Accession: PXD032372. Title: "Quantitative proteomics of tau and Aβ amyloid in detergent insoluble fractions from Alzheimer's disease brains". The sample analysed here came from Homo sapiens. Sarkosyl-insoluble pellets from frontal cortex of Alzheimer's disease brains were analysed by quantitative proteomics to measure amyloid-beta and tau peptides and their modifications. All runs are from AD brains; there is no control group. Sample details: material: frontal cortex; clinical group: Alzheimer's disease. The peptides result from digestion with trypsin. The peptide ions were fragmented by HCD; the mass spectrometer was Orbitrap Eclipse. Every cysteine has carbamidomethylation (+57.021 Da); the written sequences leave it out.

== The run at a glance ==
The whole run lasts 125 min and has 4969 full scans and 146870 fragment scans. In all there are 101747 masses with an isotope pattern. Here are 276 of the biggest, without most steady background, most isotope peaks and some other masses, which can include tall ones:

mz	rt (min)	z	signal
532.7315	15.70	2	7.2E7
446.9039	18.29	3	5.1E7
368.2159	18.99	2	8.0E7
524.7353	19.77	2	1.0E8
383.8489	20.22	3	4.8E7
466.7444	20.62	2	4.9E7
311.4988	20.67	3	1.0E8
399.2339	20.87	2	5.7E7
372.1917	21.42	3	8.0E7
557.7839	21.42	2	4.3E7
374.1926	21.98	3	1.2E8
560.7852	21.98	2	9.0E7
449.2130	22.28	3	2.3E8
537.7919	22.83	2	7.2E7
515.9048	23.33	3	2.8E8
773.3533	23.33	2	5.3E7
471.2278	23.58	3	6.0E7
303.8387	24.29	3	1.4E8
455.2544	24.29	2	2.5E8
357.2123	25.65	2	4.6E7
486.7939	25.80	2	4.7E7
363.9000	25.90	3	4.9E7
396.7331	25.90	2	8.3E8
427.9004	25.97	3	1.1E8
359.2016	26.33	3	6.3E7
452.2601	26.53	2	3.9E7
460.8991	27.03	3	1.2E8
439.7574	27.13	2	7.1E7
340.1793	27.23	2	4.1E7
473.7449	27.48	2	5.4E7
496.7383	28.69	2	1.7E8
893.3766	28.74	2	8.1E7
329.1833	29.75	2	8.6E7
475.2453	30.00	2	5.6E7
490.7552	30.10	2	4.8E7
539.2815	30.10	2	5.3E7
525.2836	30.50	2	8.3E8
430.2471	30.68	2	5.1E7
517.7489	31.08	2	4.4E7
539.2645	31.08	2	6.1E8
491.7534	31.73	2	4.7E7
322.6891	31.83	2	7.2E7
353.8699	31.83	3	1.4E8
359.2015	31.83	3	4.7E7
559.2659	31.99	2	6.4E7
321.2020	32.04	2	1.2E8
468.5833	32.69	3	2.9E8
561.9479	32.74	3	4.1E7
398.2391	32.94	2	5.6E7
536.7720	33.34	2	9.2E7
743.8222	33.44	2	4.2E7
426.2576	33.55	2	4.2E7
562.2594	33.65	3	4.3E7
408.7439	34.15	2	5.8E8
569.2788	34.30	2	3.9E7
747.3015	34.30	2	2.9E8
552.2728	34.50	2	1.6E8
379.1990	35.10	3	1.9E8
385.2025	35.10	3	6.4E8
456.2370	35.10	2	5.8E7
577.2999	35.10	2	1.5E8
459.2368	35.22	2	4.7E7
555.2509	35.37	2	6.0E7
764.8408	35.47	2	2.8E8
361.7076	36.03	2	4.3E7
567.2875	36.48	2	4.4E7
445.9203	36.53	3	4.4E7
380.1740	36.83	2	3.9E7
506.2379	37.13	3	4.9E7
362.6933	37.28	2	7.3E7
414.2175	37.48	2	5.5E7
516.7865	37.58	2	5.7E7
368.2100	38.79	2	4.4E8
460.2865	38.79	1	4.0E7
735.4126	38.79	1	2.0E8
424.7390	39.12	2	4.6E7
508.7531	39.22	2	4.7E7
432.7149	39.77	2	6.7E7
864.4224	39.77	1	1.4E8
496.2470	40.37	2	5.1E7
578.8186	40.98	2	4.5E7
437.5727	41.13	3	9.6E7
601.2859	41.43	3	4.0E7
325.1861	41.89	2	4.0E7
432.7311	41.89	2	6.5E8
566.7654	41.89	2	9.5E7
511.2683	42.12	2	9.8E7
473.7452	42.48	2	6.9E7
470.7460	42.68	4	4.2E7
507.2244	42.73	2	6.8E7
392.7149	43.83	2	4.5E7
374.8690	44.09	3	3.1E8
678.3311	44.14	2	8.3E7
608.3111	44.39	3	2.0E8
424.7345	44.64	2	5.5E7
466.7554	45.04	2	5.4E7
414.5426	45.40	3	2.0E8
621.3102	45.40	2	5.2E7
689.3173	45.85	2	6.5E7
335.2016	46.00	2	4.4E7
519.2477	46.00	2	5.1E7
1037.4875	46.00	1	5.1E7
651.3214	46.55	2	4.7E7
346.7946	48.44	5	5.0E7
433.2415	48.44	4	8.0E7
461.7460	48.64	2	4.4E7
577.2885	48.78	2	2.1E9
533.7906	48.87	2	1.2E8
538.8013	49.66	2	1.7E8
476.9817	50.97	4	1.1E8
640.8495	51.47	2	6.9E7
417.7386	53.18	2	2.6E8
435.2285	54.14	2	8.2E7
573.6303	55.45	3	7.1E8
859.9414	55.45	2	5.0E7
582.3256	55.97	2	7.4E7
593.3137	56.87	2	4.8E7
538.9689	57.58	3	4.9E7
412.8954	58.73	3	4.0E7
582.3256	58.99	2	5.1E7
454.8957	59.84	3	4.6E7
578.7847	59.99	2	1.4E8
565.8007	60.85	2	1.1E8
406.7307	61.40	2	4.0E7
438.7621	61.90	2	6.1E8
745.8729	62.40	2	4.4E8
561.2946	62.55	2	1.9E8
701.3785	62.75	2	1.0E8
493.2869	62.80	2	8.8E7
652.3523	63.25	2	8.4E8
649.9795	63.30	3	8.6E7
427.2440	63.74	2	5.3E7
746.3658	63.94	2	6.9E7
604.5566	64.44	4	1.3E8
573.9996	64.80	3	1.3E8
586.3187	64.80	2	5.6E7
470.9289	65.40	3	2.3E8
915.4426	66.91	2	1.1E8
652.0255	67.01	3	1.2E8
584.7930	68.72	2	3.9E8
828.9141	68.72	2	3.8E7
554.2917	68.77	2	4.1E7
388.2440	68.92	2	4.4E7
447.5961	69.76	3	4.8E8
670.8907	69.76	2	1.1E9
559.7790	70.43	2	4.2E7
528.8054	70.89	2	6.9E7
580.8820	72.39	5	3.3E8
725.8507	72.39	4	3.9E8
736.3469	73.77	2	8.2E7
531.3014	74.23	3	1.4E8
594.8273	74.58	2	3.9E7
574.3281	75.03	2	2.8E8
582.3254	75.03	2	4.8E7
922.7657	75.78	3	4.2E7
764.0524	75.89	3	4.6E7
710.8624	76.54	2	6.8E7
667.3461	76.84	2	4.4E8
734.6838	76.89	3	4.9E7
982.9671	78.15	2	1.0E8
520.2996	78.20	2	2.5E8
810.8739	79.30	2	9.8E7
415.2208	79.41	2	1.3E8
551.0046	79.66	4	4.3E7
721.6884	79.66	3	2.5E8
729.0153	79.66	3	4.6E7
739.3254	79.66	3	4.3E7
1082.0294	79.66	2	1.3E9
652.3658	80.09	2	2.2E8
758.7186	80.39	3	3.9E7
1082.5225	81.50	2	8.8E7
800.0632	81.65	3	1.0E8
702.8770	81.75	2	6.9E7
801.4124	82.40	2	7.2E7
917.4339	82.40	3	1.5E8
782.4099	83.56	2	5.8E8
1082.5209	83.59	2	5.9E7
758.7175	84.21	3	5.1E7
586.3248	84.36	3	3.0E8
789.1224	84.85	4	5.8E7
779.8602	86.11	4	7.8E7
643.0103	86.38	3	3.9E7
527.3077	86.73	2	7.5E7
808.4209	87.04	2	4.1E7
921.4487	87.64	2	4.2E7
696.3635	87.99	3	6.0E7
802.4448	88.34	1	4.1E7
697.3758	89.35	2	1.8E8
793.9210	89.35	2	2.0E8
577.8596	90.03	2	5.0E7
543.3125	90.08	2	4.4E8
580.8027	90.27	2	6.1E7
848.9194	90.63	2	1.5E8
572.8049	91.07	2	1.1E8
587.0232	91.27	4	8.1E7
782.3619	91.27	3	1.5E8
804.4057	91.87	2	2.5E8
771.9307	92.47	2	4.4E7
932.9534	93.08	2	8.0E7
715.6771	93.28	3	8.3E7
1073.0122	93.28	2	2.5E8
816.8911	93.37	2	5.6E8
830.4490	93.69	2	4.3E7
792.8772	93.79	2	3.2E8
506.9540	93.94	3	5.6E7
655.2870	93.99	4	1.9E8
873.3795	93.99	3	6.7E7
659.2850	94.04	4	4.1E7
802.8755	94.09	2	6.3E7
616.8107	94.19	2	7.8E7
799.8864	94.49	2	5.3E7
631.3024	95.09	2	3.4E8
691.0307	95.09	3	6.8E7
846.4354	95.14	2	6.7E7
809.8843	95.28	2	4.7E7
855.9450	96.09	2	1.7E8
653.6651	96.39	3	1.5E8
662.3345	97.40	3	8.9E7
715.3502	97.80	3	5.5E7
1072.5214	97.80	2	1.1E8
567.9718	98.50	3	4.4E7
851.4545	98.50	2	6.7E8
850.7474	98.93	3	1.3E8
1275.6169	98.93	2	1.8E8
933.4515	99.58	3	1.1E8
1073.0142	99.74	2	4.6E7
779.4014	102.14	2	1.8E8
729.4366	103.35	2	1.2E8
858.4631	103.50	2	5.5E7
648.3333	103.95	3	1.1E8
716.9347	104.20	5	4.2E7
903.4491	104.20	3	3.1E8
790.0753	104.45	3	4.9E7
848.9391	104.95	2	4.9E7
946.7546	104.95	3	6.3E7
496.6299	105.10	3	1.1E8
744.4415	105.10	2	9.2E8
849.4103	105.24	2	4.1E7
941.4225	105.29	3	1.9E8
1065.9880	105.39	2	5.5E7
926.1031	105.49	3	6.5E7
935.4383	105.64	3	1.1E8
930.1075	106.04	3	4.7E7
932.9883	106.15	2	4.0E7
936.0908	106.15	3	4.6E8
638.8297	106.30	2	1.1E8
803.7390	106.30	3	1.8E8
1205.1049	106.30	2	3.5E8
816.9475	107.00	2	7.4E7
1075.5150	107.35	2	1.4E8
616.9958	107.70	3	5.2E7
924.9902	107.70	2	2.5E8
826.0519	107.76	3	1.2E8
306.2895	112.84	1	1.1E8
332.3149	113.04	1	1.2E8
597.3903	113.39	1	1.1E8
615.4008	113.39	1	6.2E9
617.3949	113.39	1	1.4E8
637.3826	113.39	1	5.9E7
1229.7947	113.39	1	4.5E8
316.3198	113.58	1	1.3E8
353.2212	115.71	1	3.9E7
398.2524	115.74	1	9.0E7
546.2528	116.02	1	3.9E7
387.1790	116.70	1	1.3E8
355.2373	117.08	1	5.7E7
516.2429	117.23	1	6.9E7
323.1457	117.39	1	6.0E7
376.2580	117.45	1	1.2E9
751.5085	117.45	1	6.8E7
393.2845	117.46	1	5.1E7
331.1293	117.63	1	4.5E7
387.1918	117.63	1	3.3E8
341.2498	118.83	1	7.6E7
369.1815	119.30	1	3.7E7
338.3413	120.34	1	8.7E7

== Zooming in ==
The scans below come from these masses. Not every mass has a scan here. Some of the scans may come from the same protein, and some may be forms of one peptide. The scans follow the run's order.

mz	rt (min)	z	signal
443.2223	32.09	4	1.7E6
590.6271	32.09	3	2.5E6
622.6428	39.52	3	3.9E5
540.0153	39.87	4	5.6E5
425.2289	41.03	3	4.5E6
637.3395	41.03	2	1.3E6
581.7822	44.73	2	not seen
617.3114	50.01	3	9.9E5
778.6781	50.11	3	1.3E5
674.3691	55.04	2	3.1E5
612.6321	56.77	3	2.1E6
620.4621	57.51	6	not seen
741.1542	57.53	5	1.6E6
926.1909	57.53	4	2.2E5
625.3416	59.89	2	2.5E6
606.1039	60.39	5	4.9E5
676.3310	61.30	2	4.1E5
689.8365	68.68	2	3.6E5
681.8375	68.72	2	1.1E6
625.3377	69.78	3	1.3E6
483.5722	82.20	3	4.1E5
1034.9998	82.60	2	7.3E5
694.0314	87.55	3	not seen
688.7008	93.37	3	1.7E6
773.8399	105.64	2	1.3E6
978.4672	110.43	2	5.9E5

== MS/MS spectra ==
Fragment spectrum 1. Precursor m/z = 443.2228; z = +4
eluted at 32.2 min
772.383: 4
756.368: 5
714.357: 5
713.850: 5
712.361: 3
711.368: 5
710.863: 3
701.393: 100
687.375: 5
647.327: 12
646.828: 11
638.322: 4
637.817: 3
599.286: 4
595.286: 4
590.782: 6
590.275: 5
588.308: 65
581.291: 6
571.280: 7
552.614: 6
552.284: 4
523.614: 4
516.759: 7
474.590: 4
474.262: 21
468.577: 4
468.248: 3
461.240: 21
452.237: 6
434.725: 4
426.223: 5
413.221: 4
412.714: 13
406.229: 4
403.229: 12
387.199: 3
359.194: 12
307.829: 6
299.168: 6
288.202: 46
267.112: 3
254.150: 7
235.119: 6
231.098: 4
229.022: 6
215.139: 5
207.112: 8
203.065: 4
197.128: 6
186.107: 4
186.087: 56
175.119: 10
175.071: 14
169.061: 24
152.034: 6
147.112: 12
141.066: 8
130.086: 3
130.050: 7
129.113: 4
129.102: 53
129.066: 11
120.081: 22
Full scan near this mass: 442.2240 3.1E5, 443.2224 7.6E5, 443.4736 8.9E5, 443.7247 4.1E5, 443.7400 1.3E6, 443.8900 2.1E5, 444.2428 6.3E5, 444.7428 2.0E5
Likeliest peptide: DSFKIEEPHEAKPDK (0.99)
Source protein: Microtubule-associated protein 2 (MAP2, P11137)
Ions assigned: 120.08 = imm(F), 129.10 = y1-H2O, 130.09 = y1-NH3, 147.11 = y1, 175.07 = a2, 203.07 = b2, 307.83 = y8(3+), 359.19 = y3, 412.71 = y7(2+), 452.24 = y8-H2O(2+), 461.24 = y8(2+), 474.26 = y12(3+), 516.76 = y9-H2O(2+), 552.28 = y14(3+), 552.61 = y14(3+)+i, 581.29 = y10-H2O(2+), 590.28 = y10(2+), 637.82 = y11-H2O(2+), 638.32 = y11-NH3(2+), 646.83 = y11(2+), 647.33 = y11(2+)+i, 687.38 = y6, 710.86 = y12(2+), 711.37 = y12(2+)+i
Probably co-isolated: ANLNALDR (2+, m/z 443.74): 175.12 = y1, 186.09 = b2, 299.17 = b3, 403.23 = y3, 588.31 = y5, 701.39 = y6, 712.36 = b7

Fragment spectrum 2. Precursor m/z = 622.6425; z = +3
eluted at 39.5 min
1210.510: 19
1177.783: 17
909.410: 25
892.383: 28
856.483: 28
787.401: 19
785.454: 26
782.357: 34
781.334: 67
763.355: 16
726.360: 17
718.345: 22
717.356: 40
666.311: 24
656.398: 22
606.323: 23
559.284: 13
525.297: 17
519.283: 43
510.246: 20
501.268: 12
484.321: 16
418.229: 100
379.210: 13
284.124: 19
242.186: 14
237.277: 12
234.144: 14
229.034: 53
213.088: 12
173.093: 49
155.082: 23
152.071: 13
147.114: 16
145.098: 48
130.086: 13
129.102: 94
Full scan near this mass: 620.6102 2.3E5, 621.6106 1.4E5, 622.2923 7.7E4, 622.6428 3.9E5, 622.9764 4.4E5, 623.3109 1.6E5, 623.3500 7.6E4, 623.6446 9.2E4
Likeliest peptide: ATELKLEATQDM(+15.99)TPSSK (0.99)
Source protein: Microtubule-associated protein 2 (MAP2, P11137)
Ions assigned: 129.10 = y1-H2O, 130.09 = y1-NH3, 145.10 = a2, 147.11 = y1, 155.08 = b2-H2O, 173.09 = b2, 234.14 = y2, 242.19 = int(LK), 284.12 = b3-H2O, 418.23 = y4, 501.27 = y5-H2O, 519.28 = y5, 525.30 = b5-H2O, 656.40 = b6, 666.31 = y6, 717.36 = y13-H2O(2+), 726.36 = y13(2+), 781.33 = y7, 785.45 = b7, 856.48 = b8, 892.38 = y8-NH3, 909.41 = y8, 1210.51 = y11

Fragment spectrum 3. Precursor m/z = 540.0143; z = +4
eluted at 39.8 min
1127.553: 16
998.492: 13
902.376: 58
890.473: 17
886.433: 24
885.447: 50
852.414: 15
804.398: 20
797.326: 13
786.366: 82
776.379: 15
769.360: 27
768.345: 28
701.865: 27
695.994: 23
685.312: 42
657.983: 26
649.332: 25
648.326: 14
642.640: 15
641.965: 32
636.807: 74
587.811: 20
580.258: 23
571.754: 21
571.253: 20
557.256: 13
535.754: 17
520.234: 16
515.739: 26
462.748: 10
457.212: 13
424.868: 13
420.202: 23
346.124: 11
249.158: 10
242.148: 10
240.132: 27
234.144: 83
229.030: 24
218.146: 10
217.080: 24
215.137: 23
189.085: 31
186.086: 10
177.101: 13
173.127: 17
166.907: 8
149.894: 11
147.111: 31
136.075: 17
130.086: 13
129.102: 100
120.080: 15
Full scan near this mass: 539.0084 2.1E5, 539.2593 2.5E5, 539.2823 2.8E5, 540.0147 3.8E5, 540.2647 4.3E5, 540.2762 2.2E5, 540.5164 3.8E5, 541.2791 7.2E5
Likeliest peptide: ANDRLDTVLEKSEEHADSK (0.99)
Source protein: Microtubule-associated protein 2 (MAP2, P11137)
Ions assigned: 129.10 = y1-H2O, 130.09 = y1-NH3, 147.11 = y1, 186.09 = b2, 189.09 = int(DT-CO), 217.08 = int(DT), 234.14 = y2, 346.12 = int(SEE), 420.20 = y4, 424.87 = y11(3+), 457.21 = b4, 515.74 = y9(2+), 535.75 = parent-NH3(4+), 557.26 = y5, 571.25 = y10-H2O(2+), 571.75 = y10-NH3(2+), 580.26 = y10(2+), 636.81 = y11(2+), 641.97 = b17(3+), 657.98 = y17(3+), 685.31 = b6, 695.99 = y18(3+), 768.35 = b7-H2O, 786.37 = b7, 797.33 = y7-H2O, 885.45 = b8, 902.38 = y8, 1127.55 = b10

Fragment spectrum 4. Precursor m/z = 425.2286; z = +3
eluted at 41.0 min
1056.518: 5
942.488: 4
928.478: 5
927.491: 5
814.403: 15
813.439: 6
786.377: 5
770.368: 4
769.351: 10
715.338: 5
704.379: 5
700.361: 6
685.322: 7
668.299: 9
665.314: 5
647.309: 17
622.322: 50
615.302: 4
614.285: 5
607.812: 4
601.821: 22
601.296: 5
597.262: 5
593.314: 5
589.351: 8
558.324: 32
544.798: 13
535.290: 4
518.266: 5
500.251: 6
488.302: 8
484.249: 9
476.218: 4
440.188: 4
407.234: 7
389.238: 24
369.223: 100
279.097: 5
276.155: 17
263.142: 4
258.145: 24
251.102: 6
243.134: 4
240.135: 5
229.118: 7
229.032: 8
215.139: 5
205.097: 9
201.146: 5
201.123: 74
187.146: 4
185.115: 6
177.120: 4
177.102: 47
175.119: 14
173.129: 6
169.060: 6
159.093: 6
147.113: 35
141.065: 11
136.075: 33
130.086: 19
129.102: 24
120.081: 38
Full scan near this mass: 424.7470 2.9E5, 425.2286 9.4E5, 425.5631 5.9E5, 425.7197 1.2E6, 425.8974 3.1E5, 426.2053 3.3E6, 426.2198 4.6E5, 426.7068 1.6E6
Relative to scan 3, the neutral mass is about 883.36 Da lighter. Shared peaks include that scan's b6, b7 and y1.
Likeliest peptide: ANDRLDTVLEK (0.99)
Source protein: Microtubule-associated protein 2 (MAP2, P11137)
Ions assigned: 129.10 = y1-H2O, 130.09 = y1-NH3, 147.11 = y1, 169.06 = b2-NH3, 258.15 = y2-H2O, 276.16 = y2, 389.24 = y3, 440.19 = b4-NH3, 488.30 = y4, 544.80 = y9(2+), 589.35 = y5, 593.31 = y10-NH3(2+), 601.82 = y10(2+), 668.30 = b6-NH3, 685.32 = b6, 704.38 = y6, 769.35 = b7-NH3, 786.38 = b7

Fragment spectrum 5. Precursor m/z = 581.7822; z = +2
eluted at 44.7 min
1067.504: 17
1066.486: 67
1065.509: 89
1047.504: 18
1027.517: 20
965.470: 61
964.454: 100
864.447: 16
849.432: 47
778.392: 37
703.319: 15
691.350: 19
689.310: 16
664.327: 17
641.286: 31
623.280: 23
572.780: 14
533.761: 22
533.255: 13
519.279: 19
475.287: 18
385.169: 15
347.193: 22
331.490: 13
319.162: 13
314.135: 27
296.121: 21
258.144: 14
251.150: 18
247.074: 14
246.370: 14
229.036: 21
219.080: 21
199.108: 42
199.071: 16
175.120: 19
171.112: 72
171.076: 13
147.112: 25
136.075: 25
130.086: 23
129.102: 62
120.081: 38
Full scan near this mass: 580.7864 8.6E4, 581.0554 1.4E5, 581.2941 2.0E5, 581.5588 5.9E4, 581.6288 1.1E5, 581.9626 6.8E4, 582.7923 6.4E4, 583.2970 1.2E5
Likeliest peptide: PTDASSEKAEK (0.99)
Source protein: Microtubule-associated protein 2 (MAP2, P11137)
Ions assigned: 129.10 = y1-H2O, 130.09 = y1-NH3, 147.11 = y1, 171.11 = a2, 199.11 = b2, 258.14 = y2-H2O, 296.12 = b3-H2O, 314.14 = b3, 347.19 = y3, 385.17 = b4, 475.29 = y4, 533.26 = y10(2+), 572.78 = parent-H2O(2+), 691.35 = y6, 778.39 = y7, 849.43 = y8, 964.45 = y9, 1047.50 = y10-H2O, 1065.51 = y10

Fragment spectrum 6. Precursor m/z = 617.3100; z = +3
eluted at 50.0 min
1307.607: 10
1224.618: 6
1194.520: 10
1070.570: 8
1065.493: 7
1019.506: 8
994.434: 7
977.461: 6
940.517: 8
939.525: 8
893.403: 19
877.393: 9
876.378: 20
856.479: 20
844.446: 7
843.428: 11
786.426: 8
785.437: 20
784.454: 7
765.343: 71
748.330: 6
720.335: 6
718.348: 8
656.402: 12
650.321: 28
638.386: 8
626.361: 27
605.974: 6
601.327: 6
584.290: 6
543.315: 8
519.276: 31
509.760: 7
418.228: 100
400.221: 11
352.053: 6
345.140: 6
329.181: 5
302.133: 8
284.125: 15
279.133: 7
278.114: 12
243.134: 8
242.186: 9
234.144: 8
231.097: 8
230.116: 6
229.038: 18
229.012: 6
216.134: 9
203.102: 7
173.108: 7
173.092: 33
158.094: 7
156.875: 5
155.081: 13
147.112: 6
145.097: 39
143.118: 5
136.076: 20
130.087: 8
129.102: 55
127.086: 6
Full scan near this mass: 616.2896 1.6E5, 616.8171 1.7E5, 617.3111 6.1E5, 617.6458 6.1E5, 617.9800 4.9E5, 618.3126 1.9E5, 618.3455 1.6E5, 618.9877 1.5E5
Compared with scan 2, the neutral mass is about 16.00 Da lighter. Shared peaks include that scan's b2, b6, b7, b8, y1, y2, y4 and y5. Shifted by that mass, divided by the ion's charge: that scan's y6 to 650.32, y7 to 765.34, y8 to 893.40, y11 to 1194.52, y13(2+) to 718.35.
Likeliest peptide: ATELKLEATQDMTPSSK (0.99)
Source protein: Microtubule-associated protein 2 (MAP2, P11137)
Ions assigned: 129.10 = y1-H2O, 130.09 = y1-NH3, 145.10 = a2, 147.11 = y1, 155.08 = b2-H2O, 173.09 = b2, 203.10 = int(TE-CO), 216.13 = y2-H2O, 231.10 = int(TE), 234.14 = y2, 242.19 = int(LK), 243.13 = int(EL), 284.13 = b3-H2O, 302.13 = b3, 345.14 = int(TQD), 400.22 = y4-H2O, 418.23 = y4, 519.28 = y5, 543.32 = b5, 638.39 = b6-H2O, 650.32 = y6, 656.40 = b6, 718.35 = y13(2+), 748.33 = y7-NH3, 765.34 = y7, 785.44 = b7, 856.48 = b8, 876.38 = y8-NH3, 893.40 = y8, 939.53 = b9-H2O, 994.43 = y9, 1065.49 = y10, 1194.52 = y11, 1307.61 = y12

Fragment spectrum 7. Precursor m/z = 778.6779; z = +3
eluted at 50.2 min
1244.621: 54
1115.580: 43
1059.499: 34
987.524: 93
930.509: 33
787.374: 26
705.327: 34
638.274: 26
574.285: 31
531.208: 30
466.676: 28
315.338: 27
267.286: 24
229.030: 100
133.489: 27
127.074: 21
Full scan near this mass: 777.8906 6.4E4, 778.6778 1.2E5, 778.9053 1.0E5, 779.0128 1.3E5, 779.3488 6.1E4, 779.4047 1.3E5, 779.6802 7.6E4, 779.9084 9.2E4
Likeliest peptide: M(+15.99)EFHDQQELTPSTAEPSDQK (0.60); another sequence or form (0.40)
Source protein: Microtubule-associated protein 2 (MAP2, P11137), if the peptide is right
Ions assigned: 466.68 = b7(2+), 531.21 = b8(2+), 574.29 = y5, 638.27 = b10(2+), 1059.50 = y10
Probably co-isolated: LAQEQGGGDNSLLVR (2+, m/z 778.91): 930.51 = y9, 987.52 = y10, 1115.58 = y11, 1244.62 = y12

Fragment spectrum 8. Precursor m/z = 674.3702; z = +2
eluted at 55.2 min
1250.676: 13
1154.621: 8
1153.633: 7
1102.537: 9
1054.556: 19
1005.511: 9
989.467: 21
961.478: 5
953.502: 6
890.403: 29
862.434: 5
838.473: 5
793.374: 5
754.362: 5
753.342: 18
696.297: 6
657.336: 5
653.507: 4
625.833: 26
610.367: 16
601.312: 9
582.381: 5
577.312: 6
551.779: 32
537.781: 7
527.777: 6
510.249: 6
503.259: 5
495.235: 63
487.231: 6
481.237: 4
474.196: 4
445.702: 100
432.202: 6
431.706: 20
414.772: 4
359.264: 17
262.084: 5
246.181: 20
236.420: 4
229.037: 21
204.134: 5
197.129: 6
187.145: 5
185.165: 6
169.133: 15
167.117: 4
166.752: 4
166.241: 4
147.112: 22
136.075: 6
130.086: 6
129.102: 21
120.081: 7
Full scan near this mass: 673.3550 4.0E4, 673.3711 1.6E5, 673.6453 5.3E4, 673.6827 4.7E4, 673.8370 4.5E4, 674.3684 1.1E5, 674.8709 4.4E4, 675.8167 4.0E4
Likeliest peptide: PPVTDENHVIVK (0.90)
Source protein: Microtubule-associated protein 2 (MAP2, P11137)
Ions assigned: 129.10 = y1-H2O, 130.09 = y1-NH3, 147.11 = y1, 167.12 = a2, 169.13 = int(PV-CO), 197.13 = int(PV), 246.18 = y2, 359.26 = y3, 445.70 = b8(2+), 495.24 = b9(2+), 510.25 = b5, 527.78 = y9(2+), 551.78 = b10(2+), 577.31 = y10(2+), 601.31 = b11(2+), 625.83 = y11(2+), 753.34 = b7, 838.47 = y7, 890.40 = b8, 953.50 = y8, 989.47 = b9, 1054.56 = y9, 1102.54 = b10, 1153.63 = y10, 1250.68 = y11

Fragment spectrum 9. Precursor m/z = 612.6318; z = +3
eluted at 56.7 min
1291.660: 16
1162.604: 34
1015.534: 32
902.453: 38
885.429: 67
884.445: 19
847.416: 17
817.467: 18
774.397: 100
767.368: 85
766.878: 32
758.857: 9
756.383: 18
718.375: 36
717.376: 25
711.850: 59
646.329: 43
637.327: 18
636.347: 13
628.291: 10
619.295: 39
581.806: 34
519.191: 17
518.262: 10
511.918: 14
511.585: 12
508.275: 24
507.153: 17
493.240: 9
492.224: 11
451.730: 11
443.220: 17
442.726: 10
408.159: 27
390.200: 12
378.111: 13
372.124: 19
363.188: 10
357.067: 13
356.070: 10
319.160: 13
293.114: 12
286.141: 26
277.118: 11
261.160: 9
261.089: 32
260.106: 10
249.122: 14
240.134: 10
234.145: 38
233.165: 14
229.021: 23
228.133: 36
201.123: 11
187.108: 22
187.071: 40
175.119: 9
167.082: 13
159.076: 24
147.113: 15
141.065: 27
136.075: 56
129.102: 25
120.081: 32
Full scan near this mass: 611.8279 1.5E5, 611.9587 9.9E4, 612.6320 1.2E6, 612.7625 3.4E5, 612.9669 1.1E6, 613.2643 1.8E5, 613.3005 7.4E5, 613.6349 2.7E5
Likeliest peptide: ADVQMEFIQGPKEESK (0.99)
Source protein: Microtubule-associated protein 2 (MAP2, P11137)
Ions assigned: 120.08 = imm(F), 129.10 = y1-H2O, 147.11 = y1, 159.08 = a2, 187.07 = b2, 228.13 = int(VQ), 233.17 = int(FI-CO), 234.15 = y2, 249.12 = int(EF-CO), 260.11 = int(QM), 261.09 = int(ME), 261.16 = int(FI), 277.12 = int(EF), 286.14 = b3, 363.19 = y3, 390.20 = int(EFI), 408.16 = int(MEF), 442.73 = y8-H2O(2+), 443.22 = y8-NH3(2+), 451.73 = y8(2+), 492.22 = y4, 508.28 = y9(2+), 518.26 = int(EFIQ), 581.81 = y10(2+), 637.33 = y11-H2O(2+), 646.33 = y11(2+), 711.85 = y12(2+), 717.38 = y6, 756.38 = y7-H2O, 766.88 = y13-H2O(2+), 767.37 = y13-NH3(2+), 774.40 = y7, 884.45 = y8-H2O, 885.43 = y8-NH3, 902.45 = y8, 1015.53 = y9, 1162.60 = y10, 1291.66 = y11

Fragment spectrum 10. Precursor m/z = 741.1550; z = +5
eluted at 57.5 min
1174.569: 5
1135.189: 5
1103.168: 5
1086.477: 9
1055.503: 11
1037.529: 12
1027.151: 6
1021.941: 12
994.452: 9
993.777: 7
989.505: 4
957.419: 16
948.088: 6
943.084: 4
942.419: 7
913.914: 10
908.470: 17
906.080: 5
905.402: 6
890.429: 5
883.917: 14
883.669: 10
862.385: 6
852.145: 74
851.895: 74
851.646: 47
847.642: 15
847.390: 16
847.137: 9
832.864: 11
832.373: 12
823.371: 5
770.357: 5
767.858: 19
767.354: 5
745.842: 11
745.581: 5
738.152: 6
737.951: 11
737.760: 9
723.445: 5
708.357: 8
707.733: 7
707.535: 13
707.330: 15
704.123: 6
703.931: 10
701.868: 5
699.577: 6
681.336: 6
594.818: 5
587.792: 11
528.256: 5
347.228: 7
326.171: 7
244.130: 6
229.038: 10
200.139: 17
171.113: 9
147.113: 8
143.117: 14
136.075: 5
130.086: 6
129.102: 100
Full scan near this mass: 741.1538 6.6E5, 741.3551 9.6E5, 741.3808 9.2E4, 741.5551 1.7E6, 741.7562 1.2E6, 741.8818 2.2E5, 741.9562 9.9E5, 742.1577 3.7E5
Likeliest peptide: VAKPDLVHQEAVDKEESYESSGEHESLTMESLK (0.99)
Source protein: Microtubule-associated protein 2 (MAP2, P11137)
Ions assigned: 129.10 = y1-H2O, 130.09 = y1-NH3, 136.08 = imm(Y), 143.12 = a2, 147.11 = y1, 171.11 = b2, 326.17 = int(PDL), 347.23 = y3, 587.79 = y10(2+), 594.82 = b11(2+), 701.87 = b13(2+), 708.36 = y6, 723.45 = b7, 737.76 = parent-NH3(5+), 767.35 = y20(3+), 767.86 = y14(2+), 823.37 = y15-H2O(2+), 832.37 = y15(2+), 862.39 = y23(3+), 905.40 = y24(3+), 908.47 = y8, 913.91 = y16(2+), 948.09 = y25(3+), 957.42 = y17(2+), 993.78 = y26(3+), 1021.94 = y18(2+), 1037.53 = y9, 1086.48 = y19(2+), 1135.19 = y30(3+), 1174.57 = y10

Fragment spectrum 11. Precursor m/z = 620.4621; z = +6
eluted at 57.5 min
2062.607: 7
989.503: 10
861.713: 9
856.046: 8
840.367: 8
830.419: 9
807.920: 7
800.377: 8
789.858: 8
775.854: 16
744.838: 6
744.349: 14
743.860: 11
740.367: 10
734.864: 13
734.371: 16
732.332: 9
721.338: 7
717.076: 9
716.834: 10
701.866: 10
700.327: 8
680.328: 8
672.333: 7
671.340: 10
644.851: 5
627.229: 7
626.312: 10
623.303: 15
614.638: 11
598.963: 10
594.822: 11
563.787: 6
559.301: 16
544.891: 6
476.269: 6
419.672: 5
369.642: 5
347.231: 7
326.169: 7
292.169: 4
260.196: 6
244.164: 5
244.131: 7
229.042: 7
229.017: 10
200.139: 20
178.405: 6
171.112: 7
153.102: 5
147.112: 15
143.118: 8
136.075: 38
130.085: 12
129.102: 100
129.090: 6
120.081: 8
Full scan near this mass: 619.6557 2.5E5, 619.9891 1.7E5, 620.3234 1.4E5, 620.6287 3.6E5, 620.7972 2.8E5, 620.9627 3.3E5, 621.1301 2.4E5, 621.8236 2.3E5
Relative to scan 10, this peptide measures about 15.99 Da heavier. The peaks in common include that scan's b2, b11(2+), b13(2+), y1 and y3. Moved by the same mass, divided by the ion's charge: scan 10's y14(2+) to 775.85, y15(2+) to 840.37.
Likeliest peptide: VAKPDLVHQEAVDKEESYESSGEHESLTM(+15.99)ESLK (0.90)
Source protein: Microtubule-associated protein 2 (MAP2, P11137)
Ions assigned: 129.10 = y1-H2O, 130.09 = y1-NH3, 136.08 = imm(Y), 143.12 = a2, 147.11 = y1, 153.10 = b2-H2O, 171.11 = b2, 260.20 = y2, 326.17 = int(PDL), 347.23 = y3, 476.27 = y4, 559.30 = b10(2+), 594.82 = b11(2+), 623.30 = y5, 680.33 = b18(3+), 701.87 = b13(2+), 732.33 = y13(2+), 744.35 = parent(5+), 775.85 = y14(2+), 800.38 = b22(3+), 830.42 = b15(2+), 840.37 = y15(2+), 989.50 = y9-CH4SO

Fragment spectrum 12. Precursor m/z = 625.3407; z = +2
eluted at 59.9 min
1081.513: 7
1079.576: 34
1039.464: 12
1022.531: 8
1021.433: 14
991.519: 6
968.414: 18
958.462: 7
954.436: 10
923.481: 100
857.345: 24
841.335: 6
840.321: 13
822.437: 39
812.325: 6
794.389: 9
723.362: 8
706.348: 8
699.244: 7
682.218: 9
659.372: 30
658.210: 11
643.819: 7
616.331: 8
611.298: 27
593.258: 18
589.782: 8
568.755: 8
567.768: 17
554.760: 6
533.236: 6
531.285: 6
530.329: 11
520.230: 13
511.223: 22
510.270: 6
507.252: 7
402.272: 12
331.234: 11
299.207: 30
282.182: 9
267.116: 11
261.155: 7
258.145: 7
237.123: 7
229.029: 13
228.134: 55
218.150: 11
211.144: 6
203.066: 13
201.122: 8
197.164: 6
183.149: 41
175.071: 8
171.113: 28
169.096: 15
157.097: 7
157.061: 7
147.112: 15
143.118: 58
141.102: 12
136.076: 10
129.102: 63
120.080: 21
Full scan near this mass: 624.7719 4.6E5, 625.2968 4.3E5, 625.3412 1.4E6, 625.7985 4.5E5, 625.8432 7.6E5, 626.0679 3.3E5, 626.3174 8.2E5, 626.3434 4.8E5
Likeliest peptide: GLGVTYEQALAK (0.99)
Source protein: Microtubule-associated protein 2 (MAP2, P11137)
Ions assigned: 129.10 = y1-H2O, 136.08 = imm(Y), 143.12 = a2, 147.11 = y1, 157.10 = int(GV), 171.11 = b2, 201.12 = y2-NH3, 218.15 = y2, 228.13 = b3, 258.15 = int(GVT), 331.23 = y3, 402.27 = y4, 530.33 = y5, 531.29 = y10-H2O(2+), 616.33 = parent-H2O(2+), 659.37 = y6, 822.44 = y7, 923.48 = y8, 1079.58 = y10

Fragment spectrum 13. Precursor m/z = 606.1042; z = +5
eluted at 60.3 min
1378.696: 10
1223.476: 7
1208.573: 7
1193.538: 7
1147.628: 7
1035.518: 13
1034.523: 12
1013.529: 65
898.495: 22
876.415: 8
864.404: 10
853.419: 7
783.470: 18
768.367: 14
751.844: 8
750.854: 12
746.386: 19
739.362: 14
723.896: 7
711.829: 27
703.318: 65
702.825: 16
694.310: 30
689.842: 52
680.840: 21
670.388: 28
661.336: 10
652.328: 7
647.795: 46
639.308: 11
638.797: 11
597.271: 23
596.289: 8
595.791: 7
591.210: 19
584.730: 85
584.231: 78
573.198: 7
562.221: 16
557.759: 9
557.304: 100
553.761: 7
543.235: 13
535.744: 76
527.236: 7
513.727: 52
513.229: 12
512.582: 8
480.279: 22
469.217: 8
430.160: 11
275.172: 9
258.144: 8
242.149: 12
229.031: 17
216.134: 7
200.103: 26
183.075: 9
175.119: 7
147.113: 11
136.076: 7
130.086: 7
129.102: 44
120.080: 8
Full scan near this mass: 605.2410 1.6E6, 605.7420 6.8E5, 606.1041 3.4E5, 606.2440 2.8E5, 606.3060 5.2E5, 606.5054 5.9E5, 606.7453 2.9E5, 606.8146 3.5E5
Likeliest peptide: ESKPPKPADEEIGIIQTSTEHTFSEQK (0.90)
Source protein: Microtubule-associated protein 2 (MAP2, P11137)
Ions assigned: 120.08 = imm(F), 129.10 = y1-H2O, 130.09 = y1-NH3, 147.11 = y1, 258.14 = y2-NH3, 275.17 = y2, 512.58 = y13(3+), 553.76 = y9(2+), 595.79 = b11-H2O(2+), 596.29 = b11-NH3(2+), 597.27 = y10(2+), 638.80 = y11-H2O(2+), 647.80 = y11(2+), 652.33 = b12-H2O(2+), 661.34 = b12(2+), 680.84 = b13-H2O(2+), 689.84 = b13(2+), 702.83 = y12-H2O(2+), 703.32 = y12-NH3(2+), 711.83 = y12(2+), 739.36 = y6, 746.39 = b14(2+), 768.37 = y13(2+), 853.42 = y15(2+), 876.42 = y7, 1193.54 = y10, 1208.57 = b11, 1378.70 = b13

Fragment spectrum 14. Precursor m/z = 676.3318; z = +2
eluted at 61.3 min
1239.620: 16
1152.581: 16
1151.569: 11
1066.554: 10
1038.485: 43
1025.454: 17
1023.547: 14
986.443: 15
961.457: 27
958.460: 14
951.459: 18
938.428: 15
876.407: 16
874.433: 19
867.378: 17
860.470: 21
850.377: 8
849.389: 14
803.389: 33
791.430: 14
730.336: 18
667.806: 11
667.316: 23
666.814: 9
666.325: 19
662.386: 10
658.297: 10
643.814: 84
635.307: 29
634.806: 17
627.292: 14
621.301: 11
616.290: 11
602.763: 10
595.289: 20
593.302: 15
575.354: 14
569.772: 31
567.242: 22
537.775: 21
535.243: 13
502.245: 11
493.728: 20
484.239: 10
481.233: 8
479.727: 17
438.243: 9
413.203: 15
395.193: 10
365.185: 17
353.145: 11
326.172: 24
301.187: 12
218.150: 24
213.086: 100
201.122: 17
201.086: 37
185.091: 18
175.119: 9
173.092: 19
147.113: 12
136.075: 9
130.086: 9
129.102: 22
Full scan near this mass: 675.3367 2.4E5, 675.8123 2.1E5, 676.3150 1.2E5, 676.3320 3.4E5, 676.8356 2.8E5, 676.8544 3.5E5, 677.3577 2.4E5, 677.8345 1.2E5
Likeliest peptide: AEISCESPFLAK (0.99)
Source protein: Microtubule-associated protein 2 (MAP2, P11137)
Ions assigned: 129.10 = y1-H2O, 130.09 = y1-NH3, 147.11 = y1, 173.09 = a2, 201.09 = b2, 201.12 = y2-NH3, 218.15 = y2, 575.35 = y5, 662.39 = y6, 791.43 = y7, 951.46 = y8, 1038.49 = y9, 1151.57 = y10

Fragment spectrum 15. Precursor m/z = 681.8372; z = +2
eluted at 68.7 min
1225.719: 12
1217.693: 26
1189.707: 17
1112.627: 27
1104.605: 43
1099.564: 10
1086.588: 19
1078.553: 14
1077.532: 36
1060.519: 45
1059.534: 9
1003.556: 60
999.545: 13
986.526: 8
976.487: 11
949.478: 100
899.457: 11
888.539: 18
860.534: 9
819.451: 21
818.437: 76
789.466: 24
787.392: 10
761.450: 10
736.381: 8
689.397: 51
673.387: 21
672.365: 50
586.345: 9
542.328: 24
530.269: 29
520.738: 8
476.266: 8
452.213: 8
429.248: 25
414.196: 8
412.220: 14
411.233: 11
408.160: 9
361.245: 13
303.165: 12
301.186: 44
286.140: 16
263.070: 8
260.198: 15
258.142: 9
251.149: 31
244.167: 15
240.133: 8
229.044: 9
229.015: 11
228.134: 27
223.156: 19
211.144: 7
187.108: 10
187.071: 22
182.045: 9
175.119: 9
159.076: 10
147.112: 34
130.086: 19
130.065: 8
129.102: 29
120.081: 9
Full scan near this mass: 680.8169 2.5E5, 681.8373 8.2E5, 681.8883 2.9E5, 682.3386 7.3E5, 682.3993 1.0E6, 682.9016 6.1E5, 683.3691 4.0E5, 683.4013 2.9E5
Against scan 9, this peptide measures about 473.21 Da lighter. The peaks in common include scan 9's b2, b3 and y1. Moved by the same mass: that scan's y6 to 244.17 (y2 here), y7 to 301.19 (y3 here), y8 to 429.25 (y4 here), y9 to 542.33 (y5 here), y10 to 689.40 (y6 here).
Likeliest peptide: ADVQMEFIQGPK (0.99)
Source protein: Microtubule-associated protein 2 (MAP2, P11137)
Ions assigned: 120.08 = imm(F), 129.10 = y1-H2O, 130.09 = y1-NH3, 147.11 = y1, 159.08 = a2, 187.07 = b2, 228.13 = int(VQ), 244.17 = y2, 258.14 = a3, 286.14 = b3, 301.19 = y3, 408.16 = int(MEF), 411.23 = y4-H2O, 412.22 = y4-NH3, 414.20 = b4, 429.25 = y4, 530.27 = y9-H2O(2+), 542.33 = y5, 672.37 = y6-NH3, 689.40 = y6, 818.44 = y7, 949.48 = y8, 1059.53 = y9-H2O, 1060.52 = y9-NH3, 1077.53 = y9
Probably co-isolated: HLLLVDPEGTIR (2+, m/z 681.89): 175.12 = y1, 251.15 = b2, 787.39 = y7, 999.55 = y9, 1112.63 = y10, 1225.72 = y11

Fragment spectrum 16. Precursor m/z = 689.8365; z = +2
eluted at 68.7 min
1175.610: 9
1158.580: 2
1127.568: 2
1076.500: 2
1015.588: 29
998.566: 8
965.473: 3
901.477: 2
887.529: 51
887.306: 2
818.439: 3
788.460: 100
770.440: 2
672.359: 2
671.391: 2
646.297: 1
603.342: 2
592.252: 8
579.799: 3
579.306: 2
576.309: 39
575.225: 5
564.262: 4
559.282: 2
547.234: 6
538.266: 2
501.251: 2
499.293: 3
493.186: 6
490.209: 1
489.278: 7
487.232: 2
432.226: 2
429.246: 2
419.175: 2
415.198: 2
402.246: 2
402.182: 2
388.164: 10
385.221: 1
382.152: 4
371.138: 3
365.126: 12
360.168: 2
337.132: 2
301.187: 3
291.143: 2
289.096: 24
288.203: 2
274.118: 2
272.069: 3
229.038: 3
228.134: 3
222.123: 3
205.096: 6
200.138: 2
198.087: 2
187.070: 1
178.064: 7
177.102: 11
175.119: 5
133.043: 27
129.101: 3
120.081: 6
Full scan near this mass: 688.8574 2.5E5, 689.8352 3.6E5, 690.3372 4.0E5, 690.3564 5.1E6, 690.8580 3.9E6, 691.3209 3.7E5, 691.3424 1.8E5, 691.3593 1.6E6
Against scan 15, this peptide measures about 16.00 Da heavier. Recurring here: scan 15's b2, y3, y4 and y7. Moved by the same mass: scan 15's y8 to 965.47.
Likeliest peptide: ADVQM(+15.99)EFIQGPK (0.85); another sequence or form (0.15)
Source protein: Microtubule-associated protein 2 (MAP2, P11137)
Ions assigned: 120.08 = imm(F), 129.10 = y1-H2O, 187.07 = b2, 301.19 = y3, 429.25 = y4, 538.27 = y9-H2O(2+), 672.36 = y6-NH3, 818.44 = y7, 901.48 = y8-CH4SO, 965.47 = y8, 1076.50 = y9-NH3
Probably co-isolated: GFCQVVISSNLR (2+, m/z 690.36): 175.12 = y1, 205.10 = b2, 288.20 = y2, 365.13 = b3, 402.25 = y3, 489.28 = y4, 493.19 = b4, 576.31 = y5, 592.25 = b5, 788.46 = y7, 887.53 = y8, 1015.59 = y9, 1175.61 = y10

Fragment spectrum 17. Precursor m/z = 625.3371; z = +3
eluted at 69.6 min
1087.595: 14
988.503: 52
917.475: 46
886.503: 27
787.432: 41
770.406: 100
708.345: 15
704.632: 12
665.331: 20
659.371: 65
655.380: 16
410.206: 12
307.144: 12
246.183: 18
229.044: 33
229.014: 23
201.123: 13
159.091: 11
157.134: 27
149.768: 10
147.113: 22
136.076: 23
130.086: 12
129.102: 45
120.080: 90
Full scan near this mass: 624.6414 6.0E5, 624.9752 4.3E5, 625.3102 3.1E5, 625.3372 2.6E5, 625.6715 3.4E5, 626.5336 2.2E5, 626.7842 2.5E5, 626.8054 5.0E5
Likeliest peptide: KVEQGLDFAVQGQLDVK (0.99)
Source protein: Microtubule-associated protein 2 (MAP2, P11137)
Ions assigned: 120.08 = imm(F), 129.10 = y1-H2O, 130.09 = y1-NH3, 147.11 = y1, 246.18 = y2, 655.38 = b6, 659.37 = y6, 770.41 = b7, 787.43 = y7, 886.50 = y8, 917.48 = b8, 988.50 = b9

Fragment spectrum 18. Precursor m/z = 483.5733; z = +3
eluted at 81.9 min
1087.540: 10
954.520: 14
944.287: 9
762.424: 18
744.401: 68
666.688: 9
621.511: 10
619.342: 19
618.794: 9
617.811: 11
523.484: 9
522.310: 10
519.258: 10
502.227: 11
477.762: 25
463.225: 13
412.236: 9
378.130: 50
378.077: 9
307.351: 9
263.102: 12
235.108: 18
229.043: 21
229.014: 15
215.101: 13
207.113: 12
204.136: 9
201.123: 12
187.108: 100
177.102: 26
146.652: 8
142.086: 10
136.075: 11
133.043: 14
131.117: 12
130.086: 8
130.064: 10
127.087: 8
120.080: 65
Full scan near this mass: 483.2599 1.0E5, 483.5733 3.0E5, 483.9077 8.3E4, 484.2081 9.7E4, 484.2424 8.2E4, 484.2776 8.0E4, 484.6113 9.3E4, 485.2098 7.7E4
Likeliest peptide: DVFDDIPKWEGK (0.90)
Source protein: Microtubule-associated protein 2 (MAP2, P11137)
Ions assigned: 120.08 = imm(F), 130.09 = y1-NH3, 187.11 = a2, 204.14 = y2, 215.10 = b2, 235.11 = int(FD-CO), 263.10 = int(FD), 378.13 = int(FDD), 412.24 = int(PKW), 477.76 = y8-H2O(2+), 502.23 = y4-NH3, 519.26 = y4, 617.81 = y10(2+), 744.40 = y6, 954.52 = y8-H2O, 1087.54 = y9

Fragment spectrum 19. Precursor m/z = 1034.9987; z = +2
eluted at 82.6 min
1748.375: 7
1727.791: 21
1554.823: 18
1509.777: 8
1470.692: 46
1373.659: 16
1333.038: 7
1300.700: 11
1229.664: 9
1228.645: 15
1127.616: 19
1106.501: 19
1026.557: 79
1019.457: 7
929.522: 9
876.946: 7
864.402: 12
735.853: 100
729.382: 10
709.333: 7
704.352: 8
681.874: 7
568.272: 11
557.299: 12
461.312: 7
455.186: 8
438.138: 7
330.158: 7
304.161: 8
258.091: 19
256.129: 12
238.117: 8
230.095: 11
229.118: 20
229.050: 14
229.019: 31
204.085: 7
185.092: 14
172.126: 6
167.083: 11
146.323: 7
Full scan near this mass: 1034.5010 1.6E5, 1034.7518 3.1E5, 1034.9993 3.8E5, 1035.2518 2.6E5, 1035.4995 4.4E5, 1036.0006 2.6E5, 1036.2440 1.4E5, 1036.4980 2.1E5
Likeliest peptide: VEIPCPPAVSEADLATDER (0.90)
Source protein: Microtubule-associated protein 2 (MAP2, P11137)
Ions assigned: 229.12 = b2, 304.16 = y2, 704.35 = y6, 735.85 = y14(2+), 864.40 = y16(2+), 1019.46 = y9, 1106.50 = y10, 1373.66 = y13, 1470.69 = y14, 1727.79 = y16

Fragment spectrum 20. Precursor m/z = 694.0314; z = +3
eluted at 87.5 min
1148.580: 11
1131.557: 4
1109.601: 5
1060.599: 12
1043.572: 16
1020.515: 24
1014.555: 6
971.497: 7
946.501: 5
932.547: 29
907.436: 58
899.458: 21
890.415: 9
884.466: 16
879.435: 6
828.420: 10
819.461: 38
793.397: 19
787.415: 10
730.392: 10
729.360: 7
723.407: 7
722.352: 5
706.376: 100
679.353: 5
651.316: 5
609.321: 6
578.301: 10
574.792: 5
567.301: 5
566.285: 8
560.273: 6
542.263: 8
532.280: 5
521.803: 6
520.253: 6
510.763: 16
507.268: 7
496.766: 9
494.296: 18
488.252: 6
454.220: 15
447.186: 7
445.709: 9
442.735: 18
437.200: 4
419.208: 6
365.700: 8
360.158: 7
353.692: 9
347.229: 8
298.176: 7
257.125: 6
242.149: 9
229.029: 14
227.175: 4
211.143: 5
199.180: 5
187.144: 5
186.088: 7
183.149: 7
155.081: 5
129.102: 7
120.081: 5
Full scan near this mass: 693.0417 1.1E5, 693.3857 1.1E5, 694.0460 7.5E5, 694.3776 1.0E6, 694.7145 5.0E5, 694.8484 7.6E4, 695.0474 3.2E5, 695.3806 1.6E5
Likeliest peptide: KDEWGLVAPISPGPLTPM(+15.99)R (0.99)
Source protein: Microtubule-associated protein 2 (MAP2, P11137)
Ions assigned: 365.70 = y6(2+), 419.21 = y3, 442.74 = y8(2+), 520.25 = y4, 729.36 = b6, 730.39 = y6, 787.42 = y7, 828.42 = b7, 884.47 = y8, 899.46 = b8, 971.50 = y9, 1109.60 = b10
Probably co-isolated: ANALHATNNLQIIPDFSLK (3+, m/z 694.04): 186.09 = b2, 257.13 = b3, 347.23 = y3, 494.30 = y4, 507.27 = b5, 578.30 = b6, 609.32 = y5, 679.35 = b7, 706.38 = y6, 793.40 = b8, 819.46 = y7, 907.44 = b9, 932.55 = y8, 1060.60 = y9, 1148.58 = b11

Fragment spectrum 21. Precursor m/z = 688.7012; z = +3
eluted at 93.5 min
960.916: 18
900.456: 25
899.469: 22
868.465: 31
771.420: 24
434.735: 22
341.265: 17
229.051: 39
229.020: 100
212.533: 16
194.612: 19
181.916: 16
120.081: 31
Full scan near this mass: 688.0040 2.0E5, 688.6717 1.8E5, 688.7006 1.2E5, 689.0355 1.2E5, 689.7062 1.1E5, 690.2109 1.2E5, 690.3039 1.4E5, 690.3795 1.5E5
Against scan 20, this peptide measures about 15.99 Da lighter. Shared peaks include that scan's b8. Moved by the same mass, divided by the ion's charge: scan 20's y7 to 771.42, y8 to 868.47, y8(2+) to 434.74.
Likeliest peptide: KDEWGLVAPISPGPLTPMR (0.60); another sequence or form (0.40)
Source protein: Microtubule-associated protein 2 (MAP2, P11137), if the peptide is right
Ions assigned: 434.74 = y8(2+), 771.42 = y7, 868.47 = y8, 899.47 = b8

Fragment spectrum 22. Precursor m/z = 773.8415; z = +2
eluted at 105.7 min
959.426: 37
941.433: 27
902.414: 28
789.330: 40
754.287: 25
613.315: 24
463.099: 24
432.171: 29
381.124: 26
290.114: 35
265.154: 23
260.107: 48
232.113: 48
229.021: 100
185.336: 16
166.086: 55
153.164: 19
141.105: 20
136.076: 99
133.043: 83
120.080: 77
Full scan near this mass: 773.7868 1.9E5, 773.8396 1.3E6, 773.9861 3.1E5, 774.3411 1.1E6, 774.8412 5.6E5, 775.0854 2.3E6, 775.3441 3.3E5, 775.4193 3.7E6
Likeliest peptide: TDSQLEDLGYCVF (0.99)
Source protein: Microtubule-associated protein 2 (MAP2, P11137)
Ions assigned: 120.08 = imm(F), 133.04 = imm(C(cam)), 136.08 = imm(Y), 166.09 = y1, 232.11 = int(CV-CO), 260.11 = int(CV), 265.15 = y2, 381.12 = int(GYC), 432.17 = b4, 789.33 = b7, 902.41 = b8, 941.43 = b9-H2O, 959.43 = b9

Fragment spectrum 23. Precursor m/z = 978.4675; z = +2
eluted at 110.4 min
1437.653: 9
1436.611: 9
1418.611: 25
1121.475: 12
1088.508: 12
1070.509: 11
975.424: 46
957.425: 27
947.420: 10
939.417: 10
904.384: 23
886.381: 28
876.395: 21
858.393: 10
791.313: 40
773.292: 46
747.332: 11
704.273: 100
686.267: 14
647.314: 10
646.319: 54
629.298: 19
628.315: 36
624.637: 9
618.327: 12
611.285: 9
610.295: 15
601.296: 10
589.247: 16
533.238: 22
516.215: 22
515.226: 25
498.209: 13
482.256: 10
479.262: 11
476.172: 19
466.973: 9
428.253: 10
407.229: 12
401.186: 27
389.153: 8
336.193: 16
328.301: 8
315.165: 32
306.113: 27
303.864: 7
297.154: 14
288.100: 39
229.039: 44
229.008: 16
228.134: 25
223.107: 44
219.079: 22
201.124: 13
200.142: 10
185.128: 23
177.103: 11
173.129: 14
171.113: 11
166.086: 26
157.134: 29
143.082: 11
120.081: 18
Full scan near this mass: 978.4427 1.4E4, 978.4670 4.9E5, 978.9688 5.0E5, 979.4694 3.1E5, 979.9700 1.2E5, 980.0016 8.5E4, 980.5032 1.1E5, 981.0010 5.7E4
Likeliest peptide: SMSINLPMSCLDSIALGF (0.99)
Source protein: Microtubule-associated protein 2 (MAP2, P11137)
Ions assigned: 120.08 = imm(F), 166.09 = y1, 219.08 = b2, 223.11 = y2, 288.10 = b3-H2O, 297.15 = int(SIN-H2O), 306.11 = b3, 315.17 = int(SIN), 336.19 = y3, 401.19 = b4-H2O, 407.23 = y4, 428.25 = int(SINL), 515.23 = b5-H2O, 516.22 = b5-NH3, 533.24 = b5, 589.25 = int(PMSCL), 618.33 = a6, 628.32 = b6-H2O, 629.30 = b6-NH3, 646.32 = b6, 704.27 = int(PMSCLD), 1121.48 = b10, 1418.61 = b13-H2O, 1436.61 = b13

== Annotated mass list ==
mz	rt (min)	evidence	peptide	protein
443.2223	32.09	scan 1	DSFKIEEPHEAKPDK	MAP2
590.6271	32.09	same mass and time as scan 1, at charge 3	DSFKIEEPHEAKPDK	MAP2
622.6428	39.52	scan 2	ATELKLEATQDM(+15.99)TPSSK	MAP2
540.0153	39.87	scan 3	ANDRLDTVLEKSEEHADSK	MAP2
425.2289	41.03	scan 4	ANDRLDTVLEK	MAP2
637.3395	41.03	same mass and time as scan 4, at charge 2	ANDRLDTVLEK	MAP2
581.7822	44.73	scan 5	PTDASSEKAEK	MAP2
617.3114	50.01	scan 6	ATELKLEATQDMTPSSK	MAP2
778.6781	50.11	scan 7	M(+15.99)EFHDQQELTPSTAEPSDQK (uncertain)	MAP2, if the peptide is right
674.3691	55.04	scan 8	PPVTDENHVIVK	MAP2
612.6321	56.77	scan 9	ADVQMEFIQGPKEESK	MAP2
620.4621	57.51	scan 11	VAKPDLVHQEAVDKEESYESSGEHESLTM(+15.99)ESLK	MAP2
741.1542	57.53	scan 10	VAKPDLVHQEAVDKEESYESSGEHESLTMESLK	MAP2
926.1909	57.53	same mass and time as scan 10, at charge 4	VAKPDLVHQEAVDKEESYESSGEHESLTMESLK	MAP2
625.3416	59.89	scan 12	GLGVTYEQALAK	MAP2
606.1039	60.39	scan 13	ESKPPKPADEEIGIIQTSTEHTFSEQK	MAP2
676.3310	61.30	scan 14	AEISCESPFLAK	MAP2
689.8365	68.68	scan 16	ADVQM(+15.99)EFIQGPK	MAP2
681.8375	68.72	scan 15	ADVQMEFIQGPK	MAP2
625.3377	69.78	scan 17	KVEQGLDFAVQGQLDVK	MAP2
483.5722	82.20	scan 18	DVFDDIPKWEGK	MAP2
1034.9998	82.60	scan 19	VEIPCPPAVSEADLATDER	MAP2
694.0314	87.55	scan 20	KDEWGLVAPISPGPLTPM(+15.99)R	MAP2
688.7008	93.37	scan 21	KDEWGLVAPISPGPLTPMR (uncertain)	MAP2, if the peptide is right
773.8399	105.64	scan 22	TDSQLEDLGYCVF	MAP2
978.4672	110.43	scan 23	SMSINLPMSCLDSIALGF	MAP2

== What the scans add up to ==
- Scans 1, 2, 3, 4, 5, 6, 8, 9, 10, 11, 12, 13, 14, 15, 16, 17, 18, 19, 20, 22 and 23: 18 peptides of Microtubule-associated protein 2 (MAP2, P11137). These scans cover residues 275-293, 296-307, 364-378, 459-485, 699-716, 782-793, 848-872, 956-974, 991-1002, 1007-1017, 1033-1049, 1067-1083, 1114-1146 and 1171-1205 of its 1827 residues. Scans 7 and 21 may belong here too.